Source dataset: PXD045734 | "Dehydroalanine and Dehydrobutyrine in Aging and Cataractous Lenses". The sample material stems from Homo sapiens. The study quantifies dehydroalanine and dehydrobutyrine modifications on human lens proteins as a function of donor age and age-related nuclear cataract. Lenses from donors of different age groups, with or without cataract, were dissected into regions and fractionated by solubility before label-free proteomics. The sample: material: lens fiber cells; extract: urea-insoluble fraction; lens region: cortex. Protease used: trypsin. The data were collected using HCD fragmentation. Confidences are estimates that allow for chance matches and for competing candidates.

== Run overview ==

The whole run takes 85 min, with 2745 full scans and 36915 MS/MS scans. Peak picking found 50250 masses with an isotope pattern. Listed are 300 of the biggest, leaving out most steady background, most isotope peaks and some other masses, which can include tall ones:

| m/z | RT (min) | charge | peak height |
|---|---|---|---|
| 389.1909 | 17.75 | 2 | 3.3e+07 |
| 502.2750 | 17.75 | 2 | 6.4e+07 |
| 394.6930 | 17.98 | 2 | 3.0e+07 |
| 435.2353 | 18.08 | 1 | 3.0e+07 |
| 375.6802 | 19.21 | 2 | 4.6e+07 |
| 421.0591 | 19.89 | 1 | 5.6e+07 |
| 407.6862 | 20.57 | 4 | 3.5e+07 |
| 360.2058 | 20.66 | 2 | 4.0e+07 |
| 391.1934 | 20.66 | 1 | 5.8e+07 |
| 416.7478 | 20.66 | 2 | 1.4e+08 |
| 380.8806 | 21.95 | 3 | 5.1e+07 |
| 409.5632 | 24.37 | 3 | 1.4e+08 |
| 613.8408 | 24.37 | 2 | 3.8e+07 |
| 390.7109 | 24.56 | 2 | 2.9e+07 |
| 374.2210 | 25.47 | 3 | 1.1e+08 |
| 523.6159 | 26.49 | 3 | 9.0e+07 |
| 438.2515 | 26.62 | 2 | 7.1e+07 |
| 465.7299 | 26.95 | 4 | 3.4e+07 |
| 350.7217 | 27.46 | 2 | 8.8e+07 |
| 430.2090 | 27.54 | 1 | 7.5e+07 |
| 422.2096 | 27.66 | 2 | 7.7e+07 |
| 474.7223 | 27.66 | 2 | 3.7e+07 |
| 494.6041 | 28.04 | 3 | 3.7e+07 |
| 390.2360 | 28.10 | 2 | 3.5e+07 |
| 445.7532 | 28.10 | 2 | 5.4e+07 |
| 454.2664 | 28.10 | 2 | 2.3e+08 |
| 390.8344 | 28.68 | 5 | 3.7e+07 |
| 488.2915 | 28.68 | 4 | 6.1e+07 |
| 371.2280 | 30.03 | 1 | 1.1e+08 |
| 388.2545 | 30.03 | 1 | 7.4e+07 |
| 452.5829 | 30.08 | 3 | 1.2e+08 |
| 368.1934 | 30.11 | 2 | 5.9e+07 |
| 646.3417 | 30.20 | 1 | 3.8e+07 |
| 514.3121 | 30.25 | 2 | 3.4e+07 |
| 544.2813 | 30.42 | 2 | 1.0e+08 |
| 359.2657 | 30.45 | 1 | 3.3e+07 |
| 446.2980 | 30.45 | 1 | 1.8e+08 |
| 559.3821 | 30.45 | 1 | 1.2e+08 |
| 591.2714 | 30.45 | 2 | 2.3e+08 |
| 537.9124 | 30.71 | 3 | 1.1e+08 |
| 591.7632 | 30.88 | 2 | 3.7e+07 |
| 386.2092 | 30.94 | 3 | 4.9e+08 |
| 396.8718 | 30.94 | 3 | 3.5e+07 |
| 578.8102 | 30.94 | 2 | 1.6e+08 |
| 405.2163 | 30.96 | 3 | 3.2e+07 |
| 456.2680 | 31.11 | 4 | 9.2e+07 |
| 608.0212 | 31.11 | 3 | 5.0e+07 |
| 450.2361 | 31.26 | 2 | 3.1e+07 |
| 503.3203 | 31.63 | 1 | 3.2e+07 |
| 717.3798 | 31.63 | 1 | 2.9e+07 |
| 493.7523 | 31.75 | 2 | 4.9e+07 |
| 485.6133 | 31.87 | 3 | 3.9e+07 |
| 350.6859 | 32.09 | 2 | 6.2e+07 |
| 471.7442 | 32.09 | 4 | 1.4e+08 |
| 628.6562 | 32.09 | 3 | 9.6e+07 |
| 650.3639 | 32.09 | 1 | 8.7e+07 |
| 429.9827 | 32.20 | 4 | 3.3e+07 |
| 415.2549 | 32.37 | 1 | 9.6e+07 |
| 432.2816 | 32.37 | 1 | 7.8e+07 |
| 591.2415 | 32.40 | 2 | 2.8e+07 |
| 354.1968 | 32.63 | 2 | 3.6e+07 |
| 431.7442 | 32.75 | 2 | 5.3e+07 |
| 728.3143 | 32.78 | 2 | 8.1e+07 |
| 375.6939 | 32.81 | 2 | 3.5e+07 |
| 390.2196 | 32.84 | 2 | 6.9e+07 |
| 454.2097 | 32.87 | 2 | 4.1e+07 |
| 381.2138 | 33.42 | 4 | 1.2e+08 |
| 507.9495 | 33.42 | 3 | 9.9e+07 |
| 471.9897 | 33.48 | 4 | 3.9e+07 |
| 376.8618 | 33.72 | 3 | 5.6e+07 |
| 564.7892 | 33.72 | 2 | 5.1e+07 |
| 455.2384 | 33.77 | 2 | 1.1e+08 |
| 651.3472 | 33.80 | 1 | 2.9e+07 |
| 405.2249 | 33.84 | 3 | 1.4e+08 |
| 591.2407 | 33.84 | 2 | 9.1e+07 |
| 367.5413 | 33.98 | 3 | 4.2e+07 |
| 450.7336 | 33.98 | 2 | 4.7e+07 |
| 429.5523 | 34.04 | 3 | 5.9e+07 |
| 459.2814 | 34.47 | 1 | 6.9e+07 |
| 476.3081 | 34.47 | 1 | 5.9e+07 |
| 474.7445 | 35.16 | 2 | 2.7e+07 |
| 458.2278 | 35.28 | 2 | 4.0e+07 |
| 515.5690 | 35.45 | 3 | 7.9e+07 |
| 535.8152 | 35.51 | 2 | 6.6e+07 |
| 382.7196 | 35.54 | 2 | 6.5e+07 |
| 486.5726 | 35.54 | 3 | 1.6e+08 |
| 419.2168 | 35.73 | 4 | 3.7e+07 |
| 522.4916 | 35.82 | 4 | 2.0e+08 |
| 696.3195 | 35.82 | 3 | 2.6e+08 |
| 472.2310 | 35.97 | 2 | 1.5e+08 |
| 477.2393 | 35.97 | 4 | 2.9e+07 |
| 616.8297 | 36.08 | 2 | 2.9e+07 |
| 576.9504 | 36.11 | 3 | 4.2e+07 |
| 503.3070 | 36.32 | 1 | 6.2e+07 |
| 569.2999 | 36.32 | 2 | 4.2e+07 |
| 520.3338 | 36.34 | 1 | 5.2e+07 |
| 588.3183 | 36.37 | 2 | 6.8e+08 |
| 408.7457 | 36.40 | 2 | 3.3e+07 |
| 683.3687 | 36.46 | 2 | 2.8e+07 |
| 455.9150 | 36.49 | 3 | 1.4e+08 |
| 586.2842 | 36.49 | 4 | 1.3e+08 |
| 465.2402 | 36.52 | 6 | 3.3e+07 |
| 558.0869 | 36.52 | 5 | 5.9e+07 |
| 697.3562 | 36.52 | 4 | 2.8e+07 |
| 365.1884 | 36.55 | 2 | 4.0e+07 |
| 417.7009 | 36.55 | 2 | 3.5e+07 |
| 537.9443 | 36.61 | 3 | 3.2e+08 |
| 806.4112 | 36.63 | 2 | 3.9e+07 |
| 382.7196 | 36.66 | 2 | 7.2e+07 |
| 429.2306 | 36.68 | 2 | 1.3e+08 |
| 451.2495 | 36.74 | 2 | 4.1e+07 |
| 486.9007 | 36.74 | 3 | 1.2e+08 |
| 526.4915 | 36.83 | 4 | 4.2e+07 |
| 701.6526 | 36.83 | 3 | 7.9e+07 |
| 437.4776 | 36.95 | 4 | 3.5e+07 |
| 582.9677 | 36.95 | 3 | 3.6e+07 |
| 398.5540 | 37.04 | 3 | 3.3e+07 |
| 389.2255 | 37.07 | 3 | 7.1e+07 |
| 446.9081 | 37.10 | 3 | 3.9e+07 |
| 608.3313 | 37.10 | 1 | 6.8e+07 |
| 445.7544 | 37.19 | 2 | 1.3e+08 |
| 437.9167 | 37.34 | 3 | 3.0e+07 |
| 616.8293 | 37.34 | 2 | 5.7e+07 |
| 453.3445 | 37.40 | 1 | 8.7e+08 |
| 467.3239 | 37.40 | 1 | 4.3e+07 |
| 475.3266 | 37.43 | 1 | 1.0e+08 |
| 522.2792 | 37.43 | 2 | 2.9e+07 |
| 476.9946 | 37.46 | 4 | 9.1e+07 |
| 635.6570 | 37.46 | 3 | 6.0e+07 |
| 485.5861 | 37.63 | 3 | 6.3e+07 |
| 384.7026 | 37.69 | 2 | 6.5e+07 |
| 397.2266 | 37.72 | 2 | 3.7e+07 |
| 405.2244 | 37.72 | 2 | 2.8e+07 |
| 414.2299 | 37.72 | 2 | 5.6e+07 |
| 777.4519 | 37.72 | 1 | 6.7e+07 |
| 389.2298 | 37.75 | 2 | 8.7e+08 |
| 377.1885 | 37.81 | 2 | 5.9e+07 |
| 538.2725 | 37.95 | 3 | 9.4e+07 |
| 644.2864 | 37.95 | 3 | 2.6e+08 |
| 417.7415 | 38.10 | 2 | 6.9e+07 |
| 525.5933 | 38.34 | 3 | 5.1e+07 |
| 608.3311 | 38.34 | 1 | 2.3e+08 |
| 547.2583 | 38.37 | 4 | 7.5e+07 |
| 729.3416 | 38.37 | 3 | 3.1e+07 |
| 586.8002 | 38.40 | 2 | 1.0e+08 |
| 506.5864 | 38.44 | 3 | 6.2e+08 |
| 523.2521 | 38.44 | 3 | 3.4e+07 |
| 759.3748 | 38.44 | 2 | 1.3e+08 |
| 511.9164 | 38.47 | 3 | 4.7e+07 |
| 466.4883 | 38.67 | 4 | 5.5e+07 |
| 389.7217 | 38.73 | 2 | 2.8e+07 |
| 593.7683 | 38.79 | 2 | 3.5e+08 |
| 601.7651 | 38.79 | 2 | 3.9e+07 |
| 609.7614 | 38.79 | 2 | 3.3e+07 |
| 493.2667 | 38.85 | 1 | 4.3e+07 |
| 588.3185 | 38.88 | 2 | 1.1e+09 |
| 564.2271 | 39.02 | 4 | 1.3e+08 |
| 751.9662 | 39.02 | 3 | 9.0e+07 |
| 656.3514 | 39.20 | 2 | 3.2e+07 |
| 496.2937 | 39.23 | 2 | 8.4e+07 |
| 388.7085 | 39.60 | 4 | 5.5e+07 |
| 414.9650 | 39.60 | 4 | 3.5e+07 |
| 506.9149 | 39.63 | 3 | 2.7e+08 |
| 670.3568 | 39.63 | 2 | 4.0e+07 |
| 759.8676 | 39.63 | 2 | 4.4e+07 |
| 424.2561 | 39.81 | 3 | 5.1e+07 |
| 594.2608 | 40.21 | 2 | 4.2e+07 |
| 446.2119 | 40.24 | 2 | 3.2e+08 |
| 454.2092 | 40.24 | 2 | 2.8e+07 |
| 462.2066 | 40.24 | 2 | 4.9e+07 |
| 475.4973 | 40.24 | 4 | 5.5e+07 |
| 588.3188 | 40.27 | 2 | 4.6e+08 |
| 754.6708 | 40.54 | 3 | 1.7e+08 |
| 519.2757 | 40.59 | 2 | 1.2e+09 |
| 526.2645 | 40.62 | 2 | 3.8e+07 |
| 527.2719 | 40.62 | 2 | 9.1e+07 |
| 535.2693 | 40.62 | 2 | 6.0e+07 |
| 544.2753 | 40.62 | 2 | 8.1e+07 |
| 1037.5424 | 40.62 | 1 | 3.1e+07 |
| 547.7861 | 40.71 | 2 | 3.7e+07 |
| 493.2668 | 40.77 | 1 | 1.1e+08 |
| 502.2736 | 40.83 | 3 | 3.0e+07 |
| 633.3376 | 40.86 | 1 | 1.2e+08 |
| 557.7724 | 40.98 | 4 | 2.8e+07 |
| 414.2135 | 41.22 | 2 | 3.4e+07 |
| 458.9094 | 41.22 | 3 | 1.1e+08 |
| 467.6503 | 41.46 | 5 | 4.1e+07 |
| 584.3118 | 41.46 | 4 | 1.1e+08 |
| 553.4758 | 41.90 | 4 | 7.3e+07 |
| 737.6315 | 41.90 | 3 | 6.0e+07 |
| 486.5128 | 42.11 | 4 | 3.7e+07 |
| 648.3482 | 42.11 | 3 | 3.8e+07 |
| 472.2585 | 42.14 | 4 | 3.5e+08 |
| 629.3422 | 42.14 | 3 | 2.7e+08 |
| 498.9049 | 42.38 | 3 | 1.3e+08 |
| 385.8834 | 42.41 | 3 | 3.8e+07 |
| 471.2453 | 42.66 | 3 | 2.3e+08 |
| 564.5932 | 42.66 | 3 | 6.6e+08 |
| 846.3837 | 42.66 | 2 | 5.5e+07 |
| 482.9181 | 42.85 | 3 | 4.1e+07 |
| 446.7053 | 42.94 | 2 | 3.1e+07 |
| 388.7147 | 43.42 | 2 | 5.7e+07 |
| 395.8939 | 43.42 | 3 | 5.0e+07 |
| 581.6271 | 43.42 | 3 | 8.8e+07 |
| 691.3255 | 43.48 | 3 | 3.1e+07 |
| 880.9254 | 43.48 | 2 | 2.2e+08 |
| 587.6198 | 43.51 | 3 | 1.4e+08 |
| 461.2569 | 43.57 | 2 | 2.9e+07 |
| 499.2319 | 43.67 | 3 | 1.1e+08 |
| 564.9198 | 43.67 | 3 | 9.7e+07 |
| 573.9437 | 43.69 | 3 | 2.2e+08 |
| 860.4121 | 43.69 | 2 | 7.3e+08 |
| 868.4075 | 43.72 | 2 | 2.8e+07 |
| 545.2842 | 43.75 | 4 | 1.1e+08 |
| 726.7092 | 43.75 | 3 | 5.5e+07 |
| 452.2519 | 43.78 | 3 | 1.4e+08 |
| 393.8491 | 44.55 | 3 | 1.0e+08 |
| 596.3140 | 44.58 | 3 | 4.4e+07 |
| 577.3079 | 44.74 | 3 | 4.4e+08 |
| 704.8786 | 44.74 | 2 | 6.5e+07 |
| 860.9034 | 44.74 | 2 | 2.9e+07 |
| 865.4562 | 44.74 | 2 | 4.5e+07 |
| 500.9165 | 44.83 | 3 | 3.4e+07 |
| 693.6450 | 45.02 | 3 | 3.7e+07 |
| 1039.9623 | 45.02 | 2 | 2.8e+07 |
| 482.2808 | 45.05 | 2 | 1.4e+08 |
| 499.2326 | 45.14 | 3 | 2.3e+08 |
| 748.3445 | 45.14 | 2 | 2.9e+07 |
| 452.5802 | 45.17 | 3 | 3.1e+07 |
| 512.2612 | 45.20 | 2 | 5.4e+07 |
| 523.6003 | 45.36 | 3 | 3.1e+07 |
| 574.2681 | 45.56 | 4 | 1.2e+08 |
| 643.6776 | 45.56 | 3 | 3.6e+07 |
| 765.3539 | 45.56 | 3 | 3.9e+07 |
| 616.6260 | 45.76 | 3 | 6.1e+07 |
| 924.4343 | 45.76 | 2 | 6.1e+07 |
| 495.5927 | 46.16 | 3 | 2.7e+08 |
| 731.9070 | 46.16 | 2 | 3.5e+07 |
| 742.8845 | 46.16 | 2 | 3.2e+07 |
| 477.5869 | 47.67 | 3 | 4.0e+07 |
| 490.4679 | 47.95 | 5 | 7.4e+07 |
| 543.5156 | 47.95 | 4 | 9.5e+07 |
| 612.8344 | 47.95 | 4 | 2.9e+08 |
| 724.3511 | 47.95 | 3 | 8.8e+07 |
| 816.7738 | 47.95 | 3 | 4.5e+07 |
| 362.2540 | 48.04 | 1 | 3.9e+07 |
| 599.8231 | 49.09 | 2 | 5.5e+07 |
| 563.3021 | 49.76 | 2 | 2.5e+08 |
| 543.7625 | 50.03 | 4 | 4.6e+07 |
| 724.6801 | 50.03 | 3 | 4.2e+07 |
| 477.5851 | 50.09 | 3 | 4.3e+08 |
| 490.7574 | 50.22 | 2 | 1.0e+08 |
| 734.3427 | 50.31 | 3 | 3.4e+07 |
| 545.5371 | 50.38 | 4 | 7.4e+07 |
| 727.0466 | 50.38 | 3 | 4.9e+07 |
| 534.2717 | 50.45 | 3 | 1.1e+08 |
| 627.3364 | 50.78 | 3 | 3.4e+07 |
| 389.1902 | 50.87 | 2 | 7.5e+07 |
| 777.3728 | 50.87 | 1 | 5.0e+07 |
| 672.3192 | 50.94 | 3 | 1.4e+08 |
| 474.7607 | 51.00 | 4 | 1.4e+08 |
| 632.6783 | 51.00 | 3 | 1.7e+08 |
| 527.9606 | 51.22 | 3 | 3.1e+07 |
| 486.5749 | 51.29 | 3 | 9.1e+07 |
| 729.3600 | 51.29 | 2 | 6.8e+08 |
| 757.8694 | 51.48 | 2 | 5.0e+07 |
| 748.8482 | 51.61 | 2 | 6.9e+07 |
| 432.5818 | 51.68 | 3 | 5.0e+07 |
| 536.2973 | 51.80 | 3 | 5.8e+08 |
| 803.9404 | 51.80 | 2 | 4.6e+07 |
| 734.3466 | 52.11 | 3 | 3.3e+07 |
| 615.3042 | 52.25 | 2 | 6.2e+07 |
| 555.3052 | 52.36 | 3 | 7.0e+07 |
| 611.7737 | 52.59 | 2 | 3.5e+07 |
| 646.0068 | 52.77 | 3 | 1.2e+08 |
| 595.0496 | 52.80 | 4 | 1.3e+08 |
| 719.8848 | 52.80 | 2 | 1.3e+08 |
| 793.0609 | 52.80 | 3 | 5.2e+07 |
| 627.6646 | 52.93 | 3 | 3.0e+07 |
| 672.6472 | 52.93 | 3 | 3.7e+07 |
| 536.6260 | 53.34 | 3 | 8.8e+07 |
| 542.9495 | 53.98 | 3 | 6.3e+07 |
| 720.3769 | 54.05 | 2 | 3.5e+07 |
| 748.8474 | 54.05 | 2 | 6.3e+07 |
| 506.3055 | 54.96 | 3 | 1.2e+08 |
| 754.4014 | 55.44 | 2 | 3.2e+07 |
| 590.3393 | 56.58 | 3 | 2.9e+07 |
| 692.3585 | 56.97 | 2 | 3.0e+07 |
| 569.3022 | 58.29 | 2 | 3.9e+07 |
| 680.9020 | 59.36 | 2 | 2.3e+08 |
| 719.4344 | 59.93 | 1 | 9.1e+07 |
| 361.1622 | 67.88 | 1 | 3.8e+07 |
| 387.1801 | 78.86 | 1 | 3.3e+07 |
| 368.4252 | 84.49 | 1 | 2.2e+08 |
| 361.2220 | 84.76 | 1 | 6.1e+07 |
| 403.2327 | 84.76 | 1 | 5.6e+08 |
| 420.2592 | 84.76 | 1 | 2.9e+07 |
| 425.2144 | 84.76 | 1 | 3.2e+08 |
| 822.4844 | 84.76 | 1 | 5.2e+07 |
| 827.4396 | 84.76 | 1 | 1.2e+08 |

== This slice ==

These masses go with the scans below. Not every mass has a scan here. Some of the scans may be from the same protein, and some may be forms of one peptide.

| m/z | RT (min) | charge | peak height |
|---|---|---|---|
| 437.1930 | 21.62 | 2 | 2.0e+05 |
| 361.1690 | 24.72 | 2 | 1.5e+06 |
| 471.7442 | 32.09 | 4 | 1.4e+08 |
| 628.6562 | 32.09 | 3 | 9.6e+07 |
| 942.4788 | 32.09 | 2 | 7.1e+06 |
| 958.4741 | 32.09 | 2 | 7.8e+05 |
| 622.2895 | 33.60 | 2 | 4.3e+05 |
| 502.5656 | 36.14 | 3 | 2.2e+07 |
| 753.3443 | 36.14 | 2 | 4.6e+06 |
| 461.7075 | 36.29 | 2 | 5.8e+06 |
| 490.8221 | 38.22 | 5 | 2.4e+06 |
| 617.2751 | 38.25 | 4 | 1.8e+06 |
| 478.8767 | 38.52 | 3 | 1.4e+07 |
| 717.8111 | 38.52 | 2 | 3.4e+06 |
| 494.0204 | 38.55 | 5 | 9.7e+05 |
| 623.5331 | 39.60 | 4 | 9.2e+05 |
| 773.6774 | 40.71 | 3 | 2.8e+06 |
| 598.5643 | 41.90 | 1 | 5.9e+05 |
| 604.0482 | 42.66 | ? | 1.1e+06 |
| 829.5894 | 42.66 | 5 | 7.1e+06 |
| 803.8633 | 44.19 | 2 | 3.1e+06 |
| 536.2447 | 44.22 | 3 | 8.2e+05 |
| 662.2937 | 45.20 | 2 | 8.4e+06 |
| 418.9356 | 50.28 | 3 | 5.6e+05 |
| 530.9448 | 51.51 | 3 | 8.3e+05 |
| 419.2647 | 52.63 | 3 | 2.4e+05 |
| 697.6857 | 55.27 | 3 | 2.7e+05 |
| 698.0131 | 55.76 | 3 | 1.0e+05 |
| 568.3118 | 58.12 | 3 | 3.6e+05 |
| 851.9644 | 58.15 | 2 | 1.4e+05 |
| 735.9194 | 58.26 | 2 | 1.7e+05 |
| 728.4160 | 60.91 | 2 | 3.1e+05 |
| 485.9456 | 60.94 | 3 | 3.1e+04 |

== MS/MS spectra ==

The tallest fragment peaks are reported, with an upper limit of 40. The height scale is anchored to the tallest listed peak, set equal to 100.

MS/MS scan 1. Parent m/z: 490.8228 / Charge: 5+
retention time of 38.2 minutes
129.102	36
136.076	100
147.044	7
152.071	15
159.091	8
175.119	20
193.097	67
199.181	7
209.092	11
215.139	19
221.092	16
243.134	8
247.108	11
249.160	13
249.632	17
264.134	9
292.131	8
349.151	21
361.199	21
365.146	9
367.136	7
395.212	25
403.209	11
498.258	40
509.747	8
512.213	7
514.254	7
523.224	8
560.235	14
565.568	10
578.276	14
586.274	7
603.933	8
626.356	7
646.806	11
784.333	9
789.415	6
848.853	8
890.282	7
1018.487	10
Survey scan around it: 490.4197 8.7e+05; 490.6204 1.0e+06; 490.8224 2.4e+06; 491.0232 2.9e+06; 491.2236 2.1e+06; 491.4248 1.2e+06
Fragment annotation: no ion series assigned
Suggested sequence: unknown

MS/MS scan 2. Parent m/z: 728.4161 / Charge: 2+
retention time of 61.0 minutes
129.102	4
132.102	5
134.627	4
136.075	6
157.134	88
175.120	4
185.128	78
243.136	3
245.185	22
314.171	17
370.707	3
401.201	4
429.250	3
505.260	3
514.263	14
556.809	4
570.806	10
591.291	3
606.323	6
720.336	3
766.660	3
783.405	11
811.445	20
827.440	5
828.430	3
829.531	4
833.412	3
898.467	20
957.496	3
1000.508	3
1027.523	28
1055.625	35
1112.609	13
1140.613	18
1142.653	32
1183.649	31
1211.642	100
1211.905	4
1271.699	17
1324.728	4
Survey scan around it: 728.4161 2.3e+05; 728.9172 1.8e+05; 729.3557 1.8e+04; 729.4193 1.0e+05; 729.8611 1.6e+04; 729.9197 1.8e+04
Fragment annotation: 132.102 -> y1 +L | 245.185 -> y2 +I | 829.531 -> y7 | 1055.625 -> y9 +PE | 1142.653 -> y10 +S | 1271.699 -> y11 +E | 185.128 -> b2 +AL | 314.171 -> b3 +E | 401.201 -> b4 +S | 783.405 -> b7 +PER | 1027.523 -> b9 +PF | 514.263 -> b9²⁺ | 1140.613 -> b10 +L | 570.806 -> b10²⁺ | 1211.642 -> b11 +A | 606.323 -> b11²⁺ | 1324.728 -> b12 +I | 505.260 -> b9-H2O²⁺ | 157.134 -> a2 | 1112.609 -> a10 | 1183.649 -> a11 | 243.136 -> internal LE | 429.250 -> internal PFLA
Suggested sequence: ALESPERPFLAIL
Probability correct: 99%
Other candidates: n/a

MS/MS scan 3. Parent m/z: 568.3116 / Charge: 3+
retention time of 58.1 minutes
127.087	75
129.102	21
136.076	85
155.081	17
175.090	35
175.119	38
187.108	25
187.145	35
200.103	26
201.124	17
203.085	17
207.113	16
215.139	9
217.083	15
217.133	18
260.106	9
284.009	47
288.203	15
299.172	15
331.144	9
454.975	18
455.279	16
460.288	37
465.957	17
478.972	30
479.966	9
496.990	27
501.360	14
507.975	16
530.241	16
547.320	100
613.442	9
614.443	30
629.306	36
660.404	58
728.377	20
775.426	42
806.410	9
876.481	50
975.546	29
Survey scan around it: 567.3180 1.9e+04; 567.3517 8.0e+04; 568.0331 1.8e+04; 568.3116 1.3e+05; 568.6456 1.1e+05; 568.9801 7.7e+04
Fragment annotation: 288.203 -> y2 +RL | 460.288 -> y4 +AT | 547.320 -> y5 +S | 660.404 -> y6 +L | 775.426 -> y7 +D | 876.481 -> y8 +T | 975.546 -> y9 +V | 203.085 -> b2 +AM | 260.106 -> b3 +G | 331.144 -> b4 +A | 530.241 -> b6 +AQ | 629.306 -> b7 +V | 728.377 -> b8 +V | 175.090 -> a2 | 200.103 -> internal AQ | 201.124 -> internal VT | 217.083 -> internal TD | 299.172 -> internal AQV
Suggested sequence: AMGAAQVVVTDLSATRL
Probability correct: 99%
Other candidates: n/a

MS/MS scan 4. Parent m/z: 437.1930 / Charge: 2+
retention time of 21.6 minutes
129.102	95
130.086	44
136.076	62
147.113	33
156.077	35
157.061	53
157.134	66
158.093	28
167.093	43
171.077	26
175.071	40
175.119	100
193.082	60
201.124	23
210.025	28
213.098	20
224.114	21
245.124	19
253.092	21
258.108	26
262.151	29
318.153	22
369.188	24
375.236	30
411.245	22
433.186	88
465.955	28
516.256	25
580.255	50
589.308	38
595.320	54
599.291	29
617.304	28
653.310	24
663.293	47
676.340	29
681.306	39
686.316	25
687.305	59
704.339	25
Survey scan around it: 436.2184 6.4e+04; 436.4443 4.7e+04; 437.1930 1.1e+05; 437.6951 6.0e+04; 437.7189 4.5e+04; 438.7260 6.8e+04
Fragment annotation: 193.082 -> y2 +SS | 433.186 -> b3 +RM(ox)E | 580.255 -> b4 +F | 681.306 -> b5 +T | 175.071 -> y2-H2O | 369.188 -> b3-CH4SO | 516.256 -> b4-CH4SO | 617.304 -> b5-CH4SO | 663.293 -> b5-H2O | 704.339 -> b6-CH4SO | 653.310 -> a5
Suggested sequence: RM(ox)EFTSS
Probability correct: 95%
Other candidates: n/a

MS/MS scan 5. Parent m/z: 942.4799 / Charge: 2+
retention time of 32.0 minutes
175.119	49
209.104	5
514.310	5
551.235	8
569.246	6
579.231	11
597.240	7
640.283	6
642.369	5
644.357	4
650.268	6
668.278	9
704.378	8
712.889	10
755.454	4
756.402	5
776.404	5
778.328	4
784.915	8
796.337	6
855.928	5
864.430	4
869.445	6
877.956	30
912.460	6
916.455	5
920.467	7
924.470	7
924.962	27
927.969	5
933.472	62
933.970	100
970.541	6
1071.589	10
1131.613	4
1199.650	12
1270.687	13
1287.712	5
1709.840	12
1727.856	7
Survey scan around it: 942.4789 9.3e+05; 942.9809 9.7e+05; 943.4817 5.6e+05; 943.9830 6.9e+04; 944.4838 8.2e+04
Fragment annotation: 175.119 -> y1 +R | 1287.712 -> y11 | 644.357 -> y11²⁺ | 712.889 -> y12²⁺ +H | 756.402 -> y13²⁺ +S | 784.915 -> y14²⁺ +G | 877.956 -> y15²⁺ +W | 597.240 -> b5 | 668.278 -> b6 +A | 796.337 -> b7 +Q | 1709.840 -> b15 | 514.310 -> y4-NH3 | 642.369 -> y5-NH3 | 755.454 -> y6-NH3 | 970.541 -> y8-NH3 | 1071.589 -> y9-NH3 | 1199.650 -> y10-NH3 | 1270.687 -> y11-NH3 | 704.378 -> y12-NH3²⁺ | 776.404 -> y14-NH3²⁺ | 869.445 -> y15-NH3²⁺ | 579.231 -> b5-H2O | 650.268 -> b6-H2O | 778.328 -> b7-H2O | 569.246 -> a5 | 640.283 -> a6 | 933.472 -> parent-H2O²⁺ | 933.970 -> parent-NH3²⁺ | 209.104 -> internal HA
Suggested sequence: EWGSHAQTSQIQSIRR
Probability correct: 99%
Other candidates: n/a

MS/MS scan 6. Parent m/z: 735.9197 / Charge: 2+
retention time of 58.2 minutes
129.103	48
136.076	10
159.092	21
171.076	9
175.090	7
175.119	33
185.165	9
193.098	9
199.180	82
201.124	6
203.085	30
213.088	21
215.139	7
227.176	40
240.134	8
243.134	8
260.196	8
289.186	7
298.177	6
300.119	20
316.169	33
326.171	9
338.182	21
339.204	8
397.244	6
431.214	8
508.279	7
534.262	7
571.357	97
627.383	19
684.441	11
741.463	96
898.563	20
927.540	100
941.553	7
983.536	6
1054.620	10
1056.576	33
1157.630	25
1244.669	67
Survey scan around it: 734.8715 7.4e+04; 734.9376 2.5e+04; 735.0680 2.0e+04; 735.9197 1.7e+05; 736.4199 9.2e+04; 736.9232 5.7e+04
Fragment annotation: 175.119 -> y1 +R | 571.357 -> y5 | 684.441 -> y6 +L | 741.463 -> y7 +G | 927.540 -> y8 +W | 1056.576 -> y9 +E | 1157.630 -> y10 +T | 1244.669 -> y11 +S | 227.176 -> b2 +LL | 397.244 -> b4-H2O | 199.180 -> a2 | 201.124 -> internal LS | 298.177 -> internal LPS | 431.214 -> internal LSTE | 159.092 -> immonium W
Suggested sequence: LLSTEWGLPSLVR
Probability correct: 99%
Other candidates: n/a

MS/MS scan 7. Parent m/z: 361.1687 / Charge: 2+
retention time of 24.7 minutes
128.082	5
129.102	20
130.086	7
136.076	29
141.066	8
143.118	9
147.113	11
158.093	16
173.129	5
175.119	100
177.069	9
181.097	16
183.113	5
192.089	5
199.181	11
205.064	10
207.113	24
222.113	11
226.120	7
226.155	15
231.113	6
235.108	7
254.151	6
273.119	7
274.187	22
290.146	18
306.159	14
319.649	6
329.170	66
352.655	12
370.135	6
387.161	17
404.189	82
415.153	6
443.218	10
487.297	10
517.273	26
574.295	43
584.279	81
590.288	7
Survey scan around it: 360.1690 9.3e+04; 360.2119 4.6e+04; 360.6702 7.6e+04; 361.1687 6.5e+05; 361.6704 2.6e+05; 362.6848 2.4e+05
Fragment annotation: 175.119 -> y1 +R | 404.189 -> y4 +GN(deam)G | 517.273 -> y5 +L | 574.295 -> y6 +G | 205.064 -> b2 +M(ox)G | 158.093 -> y1-NH3 | 387.161 -> y4-NH3 | 141.066 -> b2-CH4SO | 254.151 -> b3-CH4SO | 177.069 -> a2 | 329.170 -> parent-CH4SO²⁺ | 352.655 -> parent-NH3²⁺
Suggested sequence: M(ox)GLGN(deam)GR
Probability correct: 45%
Other candidates: M(ox)GLGGN(deam)R, 15%
These differ by one swap of neighbours.

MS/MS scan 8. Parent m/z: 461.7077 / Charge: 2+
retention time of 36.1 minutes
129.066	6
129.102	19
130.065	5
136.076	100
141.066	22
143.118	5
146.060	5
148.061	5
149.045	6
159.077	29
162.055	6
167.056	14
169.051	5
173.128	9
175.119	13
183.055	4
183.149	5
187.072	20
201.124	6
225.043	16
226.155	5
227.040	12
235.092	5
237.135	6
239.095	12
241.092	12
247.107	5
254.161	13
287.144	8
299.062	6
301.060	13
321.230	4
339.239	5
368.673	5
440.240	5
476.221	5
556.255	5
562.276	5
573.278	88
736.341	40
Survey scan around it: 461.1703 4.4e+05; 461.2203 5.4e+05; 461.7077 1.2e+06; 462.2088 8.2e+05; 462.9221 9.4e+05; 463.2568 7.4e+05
Fragment annotation: 476.221 -> y3 +RWD | 573.278 -> y4 +P | 287.144 -> y4²⁺ | 736.341 -> y5 +Y | 368.673 -> y5²⁺ | 187.072 -> b2 +GE | 556.255 -> y4-NH3 | 159.077 -> a2 | 254.161 -> internal PR | 440.240 -> internal PRW | 136.076 -> immonium Y
Suggested sequence: GEYPRWD
Probability correct: 75%
Other candidates: n/a

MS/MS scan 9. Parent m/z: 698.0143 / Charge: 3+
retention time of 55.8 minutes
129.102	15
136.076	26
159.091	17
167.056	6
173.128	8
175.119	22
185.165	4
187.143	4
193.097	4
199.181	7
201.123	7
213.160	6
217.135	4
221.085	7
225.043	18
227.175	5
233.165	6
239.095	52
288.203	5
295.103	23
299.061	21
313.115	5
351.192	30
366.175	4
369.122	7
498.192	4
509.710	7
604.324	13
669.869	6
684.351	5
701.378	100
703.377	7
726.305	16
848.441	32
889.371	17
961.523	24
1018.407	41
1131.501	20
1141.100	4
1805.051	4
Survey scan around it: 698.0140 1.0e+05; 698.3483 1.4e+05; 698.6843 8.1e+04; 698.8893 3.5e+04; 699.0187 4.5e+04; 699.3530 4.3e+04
Fragment annotation: 175.119 -> y1 +R | 288.203 -> y2 +L | 604.324 -> y5 +GC(cam)V | 701.378 -> y6 +P | 351.192 -> y6²⁺ | 848.441 -> y7 +F | 961.523 -> y8 +L | 498.192 -> b5 | 726.305 -> b7 +VE | 889.371 -> b8 +Y | 1018.407 -> b9 +E | 509.710 -> b9²⁺ | 1131.501 -> b10 +I | 684.351 -> y6-NH3 | 185.165 -> internal VL-CO | 199.181 -> internal IL-CO | 213.160 -> internal VL | 227.175 -> internal IL | 366.175 -> internal HQ(deam)V | 136.076 -> immonium Y
Suggested sequence: GSSHQ(deam)VEYEILFPGC(cam)VLR
Probability correct: 90%
Other candidates: n/a

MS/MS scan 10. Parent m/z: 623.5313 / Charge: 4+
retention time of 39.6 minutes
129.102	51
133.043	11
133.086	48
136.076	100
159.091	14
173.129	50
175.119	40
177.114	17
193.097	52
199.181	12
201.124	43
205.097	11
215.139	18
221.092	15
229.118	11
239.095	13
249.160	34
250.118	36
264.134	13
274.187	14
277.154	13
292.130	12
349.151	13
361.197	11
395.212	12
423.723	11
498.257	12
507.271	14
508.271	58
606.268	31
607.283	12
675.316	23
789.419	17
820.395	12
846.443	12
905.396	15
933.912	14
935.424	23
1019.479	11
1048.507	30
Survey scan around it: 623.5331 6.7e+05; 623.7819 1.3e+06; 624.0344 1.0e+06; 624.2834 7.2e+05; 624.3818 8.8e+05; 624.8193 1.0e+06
Fragment annotation: 175.119 -> y1 +R | 361.197 -> y2 +W | 498.257 -> y3 +H | 789.419 -> y5 +YK | 395.212 -> y5²⁺ | 675.316 -> y10²⁺ | 933.912 -> y14²⁺ | 221.092 -> b2 +GY | 349.151 -> b3 +Q | 607.283 -> b5-H2O | 193.097 -> a2 | 133.043 -> immonium C(cam) | 136.076 -> immonium Y | 159.091 -> immonium W
Suggested sequence: GYQYILEC(cam)DHH(cam)GGDYKHWR
Probability correct: 10%
Other candidates: GYQYILEC(cam)DH(cam)HGGDYKHWR, 10%; GYQYILEC(cam)DHHGGD(cam)YKHWR, 5%; GYQYILEC(cam)DHHGGDYK(cam)HWR, 5%
Too few site-determining ions to place the modification firmly.

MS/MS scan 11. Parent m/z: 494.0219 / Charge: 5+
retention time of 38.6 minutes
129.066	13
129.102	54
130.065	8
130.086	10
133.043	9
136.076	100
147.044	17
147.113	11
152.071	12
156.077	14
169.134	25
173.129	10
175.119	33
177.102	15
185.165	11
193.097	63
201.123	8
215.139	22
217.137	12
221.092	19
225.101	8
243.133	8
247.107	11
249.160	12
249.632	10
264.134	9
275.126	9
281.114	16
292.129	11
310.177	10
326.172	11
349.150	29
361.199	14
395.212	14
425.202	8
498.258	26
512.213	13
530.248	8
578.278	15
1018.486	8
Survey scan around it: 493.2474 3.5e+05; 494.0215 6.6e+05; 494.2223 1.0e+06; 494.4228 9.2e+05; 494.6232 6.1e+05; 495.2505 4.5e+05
Fragment annotation: no ion series assigned
Suggested sequence: not identified

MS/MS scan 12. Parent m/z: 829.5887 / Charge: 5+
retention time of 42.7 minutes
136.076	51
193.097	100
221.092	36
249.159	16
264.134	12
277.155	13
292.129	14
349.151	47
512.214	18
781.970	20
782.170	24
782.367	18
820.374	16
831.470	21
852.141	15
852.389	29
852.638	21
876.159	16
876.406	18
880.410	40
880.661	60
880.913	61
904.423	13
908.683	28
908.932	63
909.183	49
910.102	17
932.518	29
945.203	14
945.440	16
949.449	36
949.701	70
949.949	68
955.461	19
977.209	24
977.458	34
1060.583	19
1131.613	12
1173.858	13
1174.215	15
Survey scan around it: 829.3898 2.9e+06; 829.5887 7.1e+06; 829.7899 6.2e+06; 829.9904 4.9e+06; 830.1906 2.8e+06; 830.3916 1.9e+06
Fragment annotation: 831.470 -> y7 | 932.518 -> y8 +T | 1060.583 -> y9 +Q | 1131.613 -> y10 +A | 955.461 -> y24³⁺ | 221.092 -> b2 +GY | 349.151 -> b3 +Q | 512.214 -> b4 +Y | 193.097 -> a2 | 136.076 -> immonium Y
Suggested sequence: GYQYILEC(cam)DHHGGDYKHWREWGSHAQTSQIQSIR via the M+1 peak
Probability correct: 35%
Other candidates: n/a

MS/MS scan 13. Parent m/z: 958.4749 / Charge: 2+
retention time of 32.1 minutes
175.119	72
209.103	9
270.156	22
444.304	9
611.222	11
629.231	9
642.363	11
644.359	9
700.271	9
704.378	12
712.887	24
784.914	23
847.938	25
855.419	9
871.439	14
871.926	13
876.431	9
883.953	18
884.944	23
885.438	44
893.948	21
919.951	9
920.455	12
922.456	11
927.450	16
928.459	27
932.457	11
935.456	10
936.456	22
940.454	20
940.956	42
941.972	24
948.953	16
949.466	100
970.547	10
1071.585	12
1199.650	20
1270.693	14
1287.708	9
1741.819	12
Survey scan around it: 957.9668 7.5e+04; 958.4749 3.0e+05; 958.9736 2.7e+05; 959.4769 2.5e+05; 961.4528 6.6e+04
Fragment annotation: 175.119 -> y1 +R | 444.304 -> y3 +IR | 1287.708 -> y11 | 644.359 -> y11²⁺ | 712.887 -> y12²⁺ +H | 784.914 -> y14²⁺ +GS | 893.948 -> y15²⁺ +W(diox) | 629.231 -> b5 | 700.271 -> b6 +A | 1741.819 -> b15 | 642.363 -> y5-NH3 | 970.547 -> y8-NH3 | 1071.585 -> y9-NH3 | 1199.650 -> y10-NH3 | 1270.693 -> y11-NH3 | 704.378 -> y12-NH3²⁺ | 884.944 -> y15-H2O²⁺ | 885.438 -> y15-NH3²⁺ | 611.222 -> b5-H2O | 949.466 -> parent-H2O²⁺ | 209.103 -> internal HA
Suggested sequence: EW(diox)GSHAQTSQIQSIRR
Probability correct: 40%
Other candidates: n/a

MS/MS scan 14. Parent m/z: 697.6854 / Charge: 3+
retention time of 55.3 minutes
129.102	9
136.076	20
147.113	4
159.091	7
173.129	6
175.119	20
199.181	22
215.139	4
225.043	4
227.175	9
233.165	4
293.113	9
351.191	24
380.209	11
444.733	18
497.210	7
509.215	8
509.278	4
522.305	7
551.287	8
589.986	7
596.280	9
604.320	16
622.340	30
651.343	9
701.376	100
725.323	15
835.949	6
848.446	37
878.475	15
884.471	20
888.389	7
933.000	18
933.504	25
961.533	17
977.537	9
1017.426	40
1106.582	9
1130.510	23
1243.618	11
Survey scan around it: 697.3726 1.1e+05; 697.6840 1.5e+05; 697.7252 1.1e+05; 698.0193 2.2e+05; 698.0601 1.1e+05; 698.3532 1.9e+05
Compared with scan 9, the neutral mass is about 0.99 Da lighter. Recurring here: that scan's y1, y5, y6, y6²⁺, y7 and y8. Moved by the same mass, divided by the ion's charge: scan 9's b5 to 497.210, b7 to 725.323, b8 to 888.389, b9 to 1017.426, b9²⁺ to 509.215.
Fragment annotation: 175.119 -> y1 +R | 604.320 -> y5 | 701.376 -> y6 +P | 351.191 -> y6²⁺ | 848.446 -> y7 +F | 961.533 -> y8 +L | 497.210 -> b5 | 596.280 -> b6 +V | 725.323 -> b7 +E | 888.389 -> b8 +Y | 1017.426 -> b9 +E | 509.215 -> b9²⁺ | 1130.510 -> b10 +I | 199.181 -> internal IL-CO | 227.175 -> internal IL | 293.113 -> internal EY | 136.076 -> immonium Y
Suggested sequence: GSSHQVEYEILFPGC(cam)VLR
Probability correct: 99%
Other candidates: n/a

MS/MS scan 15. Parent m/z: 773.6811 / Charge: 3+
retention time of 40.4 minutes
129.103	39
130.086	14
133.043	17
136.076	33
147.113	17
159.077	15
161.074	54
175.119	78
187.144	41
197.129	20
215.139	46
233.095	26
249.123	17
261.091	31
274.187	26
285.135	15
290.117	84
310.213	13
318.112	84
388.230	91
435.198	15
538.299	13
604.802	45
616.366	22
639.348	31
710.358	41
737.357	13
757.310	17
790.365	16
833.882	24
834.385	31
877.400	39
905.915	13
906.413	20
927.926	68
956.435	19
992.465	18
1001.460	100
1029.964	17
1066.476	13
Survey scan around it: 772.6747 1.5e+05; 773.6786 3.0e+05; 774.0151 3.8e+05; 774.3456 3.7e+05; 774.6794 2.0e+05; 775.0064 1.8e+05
Fragment annotation: 175.119 -> y1 +R | 274.187 -> y2 +V | 388.230 -> y3 +N | 737.357 -> y6 +SFD | 604.802 -> y10²⁺ | 710.358 -> y12²⁺ +PN | 790.365 -> y13²⁺ +C(cam) | 833.882 -> y14²⁺ +S | 877.400 -> y15²⁺ +S | 927.926 -> y16²⁺ +T | 1001.460 -> y17²⁺ +F | 318.112 -> b2 +(cam)-ME | 161.074 -> a1 | 290.117 -> a2 | 249.123 -> internal FT | 133.043 -> immonium C(cam) | 834.385 -> y14²⁺ 13C
Suggested sequence: (cam)-MEFTSSC(cam)PNVSERSFDNVR
Probability correct: 50%
Other candidates: ME(cam)FTSSC(cam)PNVSERSFDNVR, 15%; M(cam)EFTSSC(cam)PNVSERSFDNVR, 5%
Too few site-determining ions to place the modification firmly.

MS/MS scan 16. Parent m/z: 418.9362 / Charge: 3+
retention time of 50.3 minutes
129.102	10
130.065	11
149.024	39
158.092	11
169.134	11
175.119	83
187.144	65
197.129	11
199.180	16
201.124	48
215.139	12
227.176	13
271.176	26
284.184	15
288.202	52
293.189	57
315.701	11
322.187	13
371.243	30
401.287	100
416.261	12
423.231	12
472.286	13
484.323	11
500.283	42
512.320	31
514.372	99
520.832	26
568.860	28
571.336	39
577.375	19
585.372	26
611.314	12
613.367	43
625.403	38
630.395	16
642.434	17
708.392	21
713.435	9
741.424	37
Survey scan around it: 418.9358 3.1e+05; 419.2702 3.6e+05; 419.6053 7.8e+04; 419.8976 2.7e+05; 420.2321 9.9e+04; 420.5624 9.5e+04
Fragment annotation: 175.119 -> y1 +R | 288.202 -> y2 +L | 401.287 -> y3 +L | 514.372 -> y4 +I | 642.434 -> y5 +Q | 520.832 -> y8²⁺ +REI | 577.375 -> y9²⁺ +L | 215.139 -> b2 +TL | 371.243 -> b3 +R | 500.283 -> b4 +E | 613.367 -> b5 +I | 741.424 -> b6 +Q | 158.092 -> y1-NH3 | 271.176 -> y2-NH3 | 625.403 -> y5-NH3 | 512.320 -> y8-NH3²⁺ | 568.860 -> y9-NH3²⁺ | 197.129 -> b2-H2O | 187.144 -> a2 | 472.286 -> a4 | 585.372 -> a5 | 713.435 -> a6 | 199.180 -> internal IL-CO | 227.176 -> internal IL
Suggested sequence: TLREIQILLR
Probability correct: 99%
Other candidates: n/a

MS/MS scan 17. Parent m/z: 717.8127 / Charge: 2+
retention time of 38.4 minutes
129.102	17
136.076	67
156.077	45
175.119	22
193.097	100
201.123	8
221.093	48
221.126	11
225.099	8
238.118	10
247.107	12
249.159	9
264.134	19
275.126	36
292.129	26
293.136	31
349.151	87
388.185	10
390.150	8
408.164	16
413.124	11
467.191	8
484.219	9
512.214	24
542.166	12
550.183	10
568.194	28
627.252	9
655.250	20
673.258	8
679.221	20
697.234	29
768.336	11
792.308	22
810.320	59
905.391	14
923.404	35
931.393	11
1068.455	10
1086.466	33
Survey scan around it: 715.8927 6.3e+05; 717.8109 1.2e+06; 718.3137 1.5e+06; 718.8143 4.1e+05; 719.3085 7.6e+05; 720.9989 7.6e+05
Fragment annotation: 156.077 -> y1 +H | 293.136 -> y2 +H | 408.164 -> y3 +D | 568.194 -> y4 +C(cam) | 697.234 -> y5 +E | 810.320 -> y6 +L | 923.404 -> y7 +I | 1086.466 -> y8 +Y | 221.093 -> b2 +GY | 349.151 -> b3 +Q | 512.214 -> b4 +Y | 275.126 -> y2-H2O | 390.150 -> y3-H2O | 550.183 -> y4-H2O | 679.221 -> y5-H2O | 792.308 -> y6-H2O | 905.391 -> y7-H2O | 1068.455 -> y8-H2O | 193.097 -> a2 | 484.219 -> a4 | 264.134 -> internal YQ-CO | 292.129 -> internal YQ | 413.124 -> internal C(cam)DH | 542.166 -> internal EC(cam)DH | 136.076 -> immonium Y
Suggested sequence: GYQYILEC(cam)DHH
Probability correct: 99%
Other candidates: n/a

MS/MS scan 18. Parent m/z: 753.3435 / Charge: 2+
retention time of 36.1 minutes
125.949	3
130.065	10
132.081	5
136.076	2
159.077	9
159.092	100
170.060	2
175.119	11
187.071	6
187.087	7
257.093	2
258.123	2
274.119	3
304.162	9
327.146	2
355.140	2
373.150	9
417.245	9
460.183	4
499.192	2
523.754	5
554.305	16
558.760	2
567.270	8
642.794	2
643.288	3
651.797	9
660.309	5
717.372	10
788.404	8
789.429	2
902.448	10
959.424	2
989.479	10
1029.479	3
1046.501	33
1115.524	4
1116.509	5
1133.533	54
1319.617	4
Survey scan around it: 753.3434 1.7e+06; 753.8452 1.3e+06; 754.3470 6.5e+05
Fragment annotation: 175.119 -> y1 +R | 304.162 -> y2 +E | 417.245 -> y3 +I | 554.305 -> y4 +H | 717.372 -> y5 +Y | 788.404 -> y6 +A | 902.448 -> y7 +N | 989.479 -> y8 +S | 1046.501 -> y9 +G | 523.754 -> y9²⁺ | 1133.533 -> y10 +S | 567.270 -> y10²⁺ | 1319.617 -> y11 +W | 660.309 -> y11²⁺ | 187.071 -> b2 +DA | 373.150 -> b3 +W | 460.183 -> b4 +S | 1029.479 -> y9-NH3 | 1115.524 -> y10-H2O | 1116.509 -> y10-NH3 | 558.760 -> y10-NH3²⁺ | 651.797 -> y11-NH3²⁺ | 355.140 -> b3-H2O | 499.192 -> b5-H2O | 159.077 -> a2 | 258.123 -> internal AW | 274.119 -> internal WS | 136.076 -> immonium Y | 159.092 -> immonium W
Suggested sequence: DAWSGSNAYHIER
Probability correct: 99%
Other candidates: n/a

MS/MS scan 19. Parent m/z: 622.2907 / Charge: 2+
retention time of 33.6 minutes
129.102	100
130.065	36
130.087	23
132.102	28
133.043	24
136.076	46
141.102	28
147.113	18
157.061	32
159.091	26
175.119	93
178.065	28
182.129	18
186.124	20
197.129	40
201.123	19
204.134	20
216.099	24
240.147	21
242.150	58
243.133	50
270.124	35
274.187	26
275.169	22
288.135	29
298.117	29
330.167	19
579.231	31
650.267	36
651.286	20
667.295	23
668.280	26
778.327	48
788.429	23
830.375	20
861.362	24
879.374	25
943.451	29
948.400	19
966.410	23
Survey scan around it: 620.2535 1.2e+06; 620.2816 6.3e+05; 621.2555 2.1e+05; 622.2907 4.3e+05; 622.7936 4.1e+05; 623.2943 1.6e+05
Fragment annotation: 132.102 -> y1 +I | 668.280 -> b6 | 242.150 -> y2-H2O | 243.133 -> y2-NH3 | 330.167 -> y3-NH3 | 298.117 -> b2-H2O | 579.231 -> b5-H2O | 650.267 -> b6-H2O | 778.327 -> b7-H2O | 879.374 -> b8-H2O | 966.410 -> b9-H2O | 288.135 -> a2 | 159.091 -> immonium W
Suggested sequence: EWGSHAQTSQI
Probability correct: 60%
Other candidates: n/a

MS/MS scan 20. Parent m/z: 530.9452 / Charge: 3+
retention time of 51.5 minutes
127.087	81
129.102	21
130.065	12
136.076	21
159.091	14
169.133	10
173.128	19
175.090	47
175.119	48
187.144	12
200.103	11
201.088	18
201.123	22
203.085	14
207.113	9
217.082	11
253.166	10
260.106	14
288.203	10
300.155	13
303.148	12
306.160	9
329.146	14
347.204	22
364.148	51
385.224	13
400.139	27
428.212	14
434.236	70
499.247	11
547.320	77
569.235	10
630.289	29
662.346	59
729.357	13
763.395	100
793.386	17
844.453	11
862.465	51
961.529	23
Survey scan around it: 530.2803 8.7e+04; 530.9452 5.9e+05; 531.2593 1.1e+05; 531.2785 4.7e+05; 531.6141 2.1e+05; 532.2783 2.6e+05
Fragment annotation: 175.119 -> y1 +R | 347.204 -> y3 +AT | 434.236 -> y4 +S | 547.320 -> y5 +L | 662.346 -> y6 +D | 763.395 -> y7 +T | 862.465 -> y8 +V | 961.529 -> y9 +V | 203.085 -> b2 +AM | 260.106 -> b3 +G | 630.289 -> b7 | 729.357 -> b8 +V | 844.453 -> y8-H2O | 175.090 -> a2 | 173.128 -> internal VT-CO | 200.103 -> internal GAA | 201.088 -> internal AQ(deam) | 201.123 -> internal VT | 217.082 -> internal TD | 300.155 -> internal AQ(deam)V | 329.146 -> internal GAAQ(deam)
Suggested sequence: AMGAAQ(deam)VVVTDLSATR
Probability correct: 95%
Other candidates: n/a

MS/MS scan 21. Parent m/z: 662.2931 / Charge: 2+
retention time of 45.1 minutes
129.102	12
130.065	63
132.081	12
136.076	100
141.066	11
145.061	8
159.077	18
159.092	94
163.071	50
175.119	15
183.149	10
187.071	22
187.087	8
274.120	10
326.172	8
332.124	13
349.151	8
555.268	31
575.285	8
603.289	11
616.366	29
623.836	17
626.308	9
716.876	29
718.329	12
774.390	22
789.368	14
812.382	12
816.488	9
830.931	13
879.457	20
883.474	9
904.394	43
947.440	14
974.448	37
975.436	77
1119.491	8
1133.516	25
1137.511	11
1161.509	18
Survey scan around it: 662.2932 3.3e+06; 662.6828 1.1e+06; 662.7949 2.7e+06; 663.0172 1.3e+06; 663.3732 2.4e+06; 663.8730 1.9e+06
Fragment annotation: 163.071 -> y2 +SG | 349.151 -> y3 +W | 974.448 -> y8 | 1137.511 -> y9 +Y | 187.071 -> b2 +GE | 603.289 -> b5 +YPR | 789.368 -> b6 +W | 904.394 -> b7 +D | 975.436 -> b8 +A | 1161.509 -> b9 +W | 145.061 -> y2-H2O | 1119.491 -> y9-H2O | 332.124 -> b3-H2O | 159.077 -> a2 | 947.440 -> a8 | 1133.516 -> a9 | 274.120 -> internal WS | 555.268 -> internal PRWD | 626.308 -> internal PRWDA | 812.382 -> internal PRWDAW | 136.076 -> immonium Y | 159.092 -> immonium W
Suggested sequence: GEYPRWDAWSG
Probability correct: 99%
Other candidates: n/a

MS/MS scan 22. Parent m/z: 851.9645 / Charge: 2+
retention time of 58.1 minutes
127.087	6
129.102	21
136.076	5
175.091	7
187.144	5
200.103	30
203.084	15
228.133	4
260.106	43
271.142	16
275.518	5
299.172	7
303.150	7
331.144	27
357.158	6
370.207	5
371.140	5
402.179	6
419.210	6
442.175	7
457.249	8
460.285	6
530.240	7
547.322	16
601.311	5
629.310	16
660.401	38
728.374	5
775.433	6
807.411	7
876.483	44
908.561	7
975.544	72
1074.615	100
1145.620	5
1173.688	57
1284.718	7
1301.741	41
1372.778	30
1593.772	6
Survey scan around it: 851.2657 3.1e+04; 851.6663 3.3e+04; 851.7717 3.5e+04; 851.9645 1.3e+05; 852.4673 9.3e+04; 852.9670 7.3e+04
The same neutral mass as scan 3, in a different charge state and at about the same time. Recurring here: scan 3's b7, b8, y4, y5, y6, y7, y8 and y9.
Fragment annotation: 460.285 -> y4 | 547.322 -> y5 +S | 660.401 -> y6 +L | 775.433 -> y7 +D | 876.483 -> y8 +T | 975.544 -> y9 +V | 1074.615 -> y10 +V | 1173.688 -> y11 +V | 1301.741 -> y12 +Q | 1372.778 -> y13 +A | 203.084 -> b2 +AM | 260.106 -> b3 +G | 331.144 -> b4 +A | 402.179 -> b5 +A | 530.240 -> b6 +Q | 629.310 -> b7 +V | 728.374 -> b8 +V | 1284.718 -> y12-NH3 | 175.091 -> a2 | 303.150 -> a4 | 601.311 -> a7 | 200.103 -> internal AQ | 228.133 -> internal QV | 271.142 -> internal AAQ | 299.172 -> internal AQV | 370.207 -> internal AAQV
Suggested sequence: AMGAAQVVVTDLSATRL
Probability correct: 99%
Other candidates: n/a

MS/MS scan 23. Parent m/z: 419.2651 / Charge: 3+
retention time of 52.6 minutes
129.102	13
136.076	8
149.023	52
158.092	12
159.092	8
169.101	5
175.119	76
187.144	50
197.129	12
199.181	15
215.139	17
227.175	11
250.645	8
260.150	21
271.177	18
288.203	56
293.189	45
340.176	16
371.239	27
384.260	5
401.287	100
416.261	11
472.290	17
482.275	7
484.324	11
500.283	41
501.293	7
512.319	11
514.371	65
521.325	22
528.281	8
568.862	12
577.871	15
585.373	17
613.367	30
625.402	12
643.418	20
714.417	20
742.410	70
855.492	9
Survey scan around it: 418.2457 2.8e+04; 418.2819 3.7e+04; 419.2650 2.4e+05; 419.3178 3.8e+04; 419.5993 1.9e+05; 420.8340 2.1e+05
Relative to scan 16, this peptide measures about 0.99 Da heavier. Shared peaks include that scan's b2, b3, b4, b5, y1, y2, y3 and y4. Shifted by that mass, divided by the ion's charge: scan 16's b6 to 742.410, y5 to 643.418, y8²⁺ to 521.325, y9²⁺ to 577.871.
Fragment annotation: 175.119 -> y1 +R | 288.203 -> y2 +L | 401.287 -> y3 +L | 514.371 -> y4 +I | 643.418 -> y5 +Q(deam) | 521.325 -> y8²⁺ +REI | 577.871 -> y9²⁺ +L | 215.139 -> b2 +TL | 371.239 -> b3 +R | 500.283 -> b4 +E | 250.645 -> b4²⁺ | 613.367 -> b5 +I | 742.410 -> b6 +Q(deam) | 855.492 -> b7 +I | 158.092 -> y1-NH3 | 271.177 -> y2-NH3 | 384.260 -> y3-NH3 | 512.319 -> y8-H2O²⁺ | 568.862 -> y9-H2O²⁺ | 197.129 -> b2-H2O | 482.275 -> b4-H2O | 187.144 -> a2 | 472.290 -> a4 | 585.373 -> a5 | 714.417 -> a6 | 199.181 -> internal IL-CO | 227.175 -> internal IL | 528.281 -> internal REIQ(deam)
Suggested sequence: TLREIQ(deam)ILLR
Probability correct: 99%
Other candidates: n/a

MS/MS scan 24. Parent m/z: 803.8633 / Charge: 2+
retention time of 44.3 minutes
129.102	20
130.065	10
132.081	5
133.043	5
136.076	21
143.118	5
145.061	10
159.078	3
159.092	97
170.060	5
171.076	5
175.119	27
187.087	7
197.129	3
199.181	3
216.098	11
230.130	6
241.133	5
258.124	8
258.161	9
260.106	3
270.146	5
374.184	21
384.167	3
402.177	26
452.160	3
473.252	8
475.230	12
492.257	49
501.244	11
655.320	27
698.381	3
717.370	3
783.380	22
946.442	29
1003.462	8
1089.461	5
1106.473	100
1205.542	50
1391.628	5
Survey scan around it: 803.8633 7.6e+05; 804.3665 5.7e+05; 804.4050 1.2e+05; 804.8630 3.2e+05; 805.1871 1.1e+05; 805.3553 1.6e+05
Fragment annotation: 175.119 -> y1 +R | 492.257 -> y4 +PGY | 655.320 -> y5 +Y | 783.380 -> y6 +Q | 946.442 -> y7 +Y | 1106.473 -> y8 +C(cam) | 1205.542 -> y9 +V | 1391.628 -> y10 +W | 145.061 -> b2 +SG | 216.098 -> b3 +A | 402.177 -> b4 +W | 501.244 -> b5 +V | 475.230 -> y4-NH3 | 384.167 -> b4-H2O | 374.184 -> a4 | 473.252 -> a5 | 230.130 -> internal AW-CO | 258.124 -> internal AW | 260.106 -> internal VC(cam) | 452.160 -> internal C(cam)YQ | 133.043 -> immonium C(cam) | 136.076 -> immonium Y | 159.092 -> immonium W
Suggested sequence: SGAWVC(cam)YQYPGYR
Probability correct: 99%
Other candidates: n/a

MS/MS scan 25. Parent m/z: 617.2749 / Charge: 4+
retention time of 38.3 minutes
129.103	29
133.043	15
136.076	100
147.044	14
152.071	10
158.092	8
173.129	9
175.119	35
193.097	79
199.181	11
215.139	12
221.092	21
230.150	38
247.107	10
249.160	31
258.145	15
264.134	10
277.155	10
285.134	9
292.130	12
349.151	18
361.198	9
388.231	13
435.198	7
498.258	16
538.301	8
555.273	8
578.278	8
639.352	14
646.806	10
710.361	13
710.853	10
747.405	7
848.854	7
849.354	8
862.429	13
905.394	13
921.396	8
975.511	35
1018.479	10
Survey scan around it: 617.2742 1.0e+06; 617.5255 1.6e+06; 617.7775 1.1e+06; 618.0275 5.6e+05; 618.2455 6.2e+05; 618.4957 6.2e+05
Fragment annotation: no ion series assigned
Suggested sequence: none found

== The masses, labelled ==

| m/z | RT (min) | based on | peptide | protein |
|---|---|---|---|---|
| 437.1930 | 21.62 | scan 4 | RM(ox)EFTSS | CRYBA1 |
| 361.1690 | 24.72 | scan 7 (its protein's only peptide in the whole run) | M(ox)GLGN(deam)GR (only a guess) | GOLM1, if the peptide is right (rests on one peptide) |
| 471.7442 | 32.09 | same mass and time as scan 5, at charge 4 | EWGSHAQTSQIQSIRR | CRYBA1 |
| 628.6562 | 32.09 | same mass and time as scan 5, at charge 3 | EWGSHAQTSQIQSIRR | CRYBA1 |
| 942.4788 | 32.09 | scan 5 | EWGSHAQTSQIQSIRR | CRYBA1 |
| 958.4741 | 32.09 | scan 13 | EW(diox)GSHAQTSQIQSIRR (only a guess) | CRYBA1, if the peptide is right |
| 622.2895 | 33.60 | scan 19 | EWGSHAQTSQI (uncertain) | CRYBA1, if the peptide is right |
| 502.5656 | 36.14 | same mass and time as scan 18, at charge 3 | DAWSGSNAYHIER | CRYBA1 |
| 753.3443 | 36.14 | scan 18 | DAWSGSNAYHIER | CRYBA1 |
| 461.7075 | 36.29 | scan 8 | GEYPRWD (uncertain) | CRYBA1 (or a close relative), if the peptide is right |
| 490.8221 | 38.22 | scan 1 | unknown | - |
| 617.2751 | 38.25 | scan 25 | unknown | - |
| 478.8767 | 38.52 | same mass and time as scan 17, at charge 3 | GYQYILEC(cam)DHH | CRYBA1 |
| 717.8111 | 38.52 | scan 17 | GYQYILEC(cam)DHH | CRYBA1 |
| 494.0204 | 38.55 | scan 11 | unknown | - |
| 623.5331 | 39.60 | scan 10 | GYQYILEC(cam)DHH(cam)GGDYKHWR (only a guess) | CRYBA1, if the peptide is right |
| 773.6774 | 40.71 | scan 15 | (cam)-MEFTSSC(cam)PNVSERSFDNVR (uncertain) | CRYBA1, if the peptide is right |
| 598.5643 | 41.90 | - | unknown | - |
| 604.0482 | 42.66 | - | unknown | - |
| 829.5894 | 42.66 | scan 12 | GYQYILEC(cam)DHHGGDYKHWREWGSHAQTSQIQSIR via the M+1 peak (only a guess) | CRYBA1, if the peptide is right |
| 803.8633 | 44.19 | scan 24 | SGAWVC(cam)YQYPGYR | CRYBA1 |
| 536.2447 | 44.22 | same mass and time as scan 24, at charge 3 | SGAWVC(cam)YQYPGYR | CRYBA1 |
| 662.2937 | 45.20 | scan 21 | GEYPRWDAWSG | CRYBA1 |
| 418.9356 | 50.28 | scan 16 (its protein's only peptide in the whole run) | TLREIQILLR | MAPK3 (rests on one peptide) |
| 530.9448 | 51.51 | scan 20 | AMGAAQ(deam)VVVTDLSATR | SORD |
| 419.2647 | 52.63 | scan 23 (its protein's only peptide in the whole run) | TLREIQ(deam)ILLR | MAPK3 (rests on one peptide) |
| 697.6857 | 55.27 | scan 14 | GSSHQVEYEILFPGC(cam)VLR | SEC14L2 (or a close relative) |
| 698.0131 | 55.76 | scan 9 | GSSHQ(deam)VEYEILFPGC(cam)VLR | SEC14L2 (or a close relative) |
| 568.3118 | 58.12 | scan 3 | AMGAAQVVVTDLSATRL | SORD |
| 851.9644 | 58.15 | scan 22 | AMGAAQVVVTDLSATRL | SORD |
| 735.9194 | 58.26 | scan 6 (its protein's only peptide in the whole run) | LLSTEWGLPSLVR | PRELID3A (rests on one peptide) |
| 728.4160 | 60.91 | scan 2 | ALESPERPFLAIL | PGK1 |
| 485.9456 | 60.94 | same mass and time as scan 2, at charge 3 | ALESPERPFLAIL | PGK1 |

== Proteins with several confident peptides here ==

- Scans 3, 20 and 22: 2 peptides of Sorbitol dehydrogenase (SORD, Q00796). These scans cover residues 194-210 of its 357 residues.
- Scans 4, 5, 17, 18, 21 and 24: 6 peptides of Beta-crystallin A3 (CRYBA1, P05813). These scans cover residues 45-51, 91-109, 165-188 and 197-212 of its 215 residues. Scans 8, 10, 12, 13, 15 and 19 may belong here too.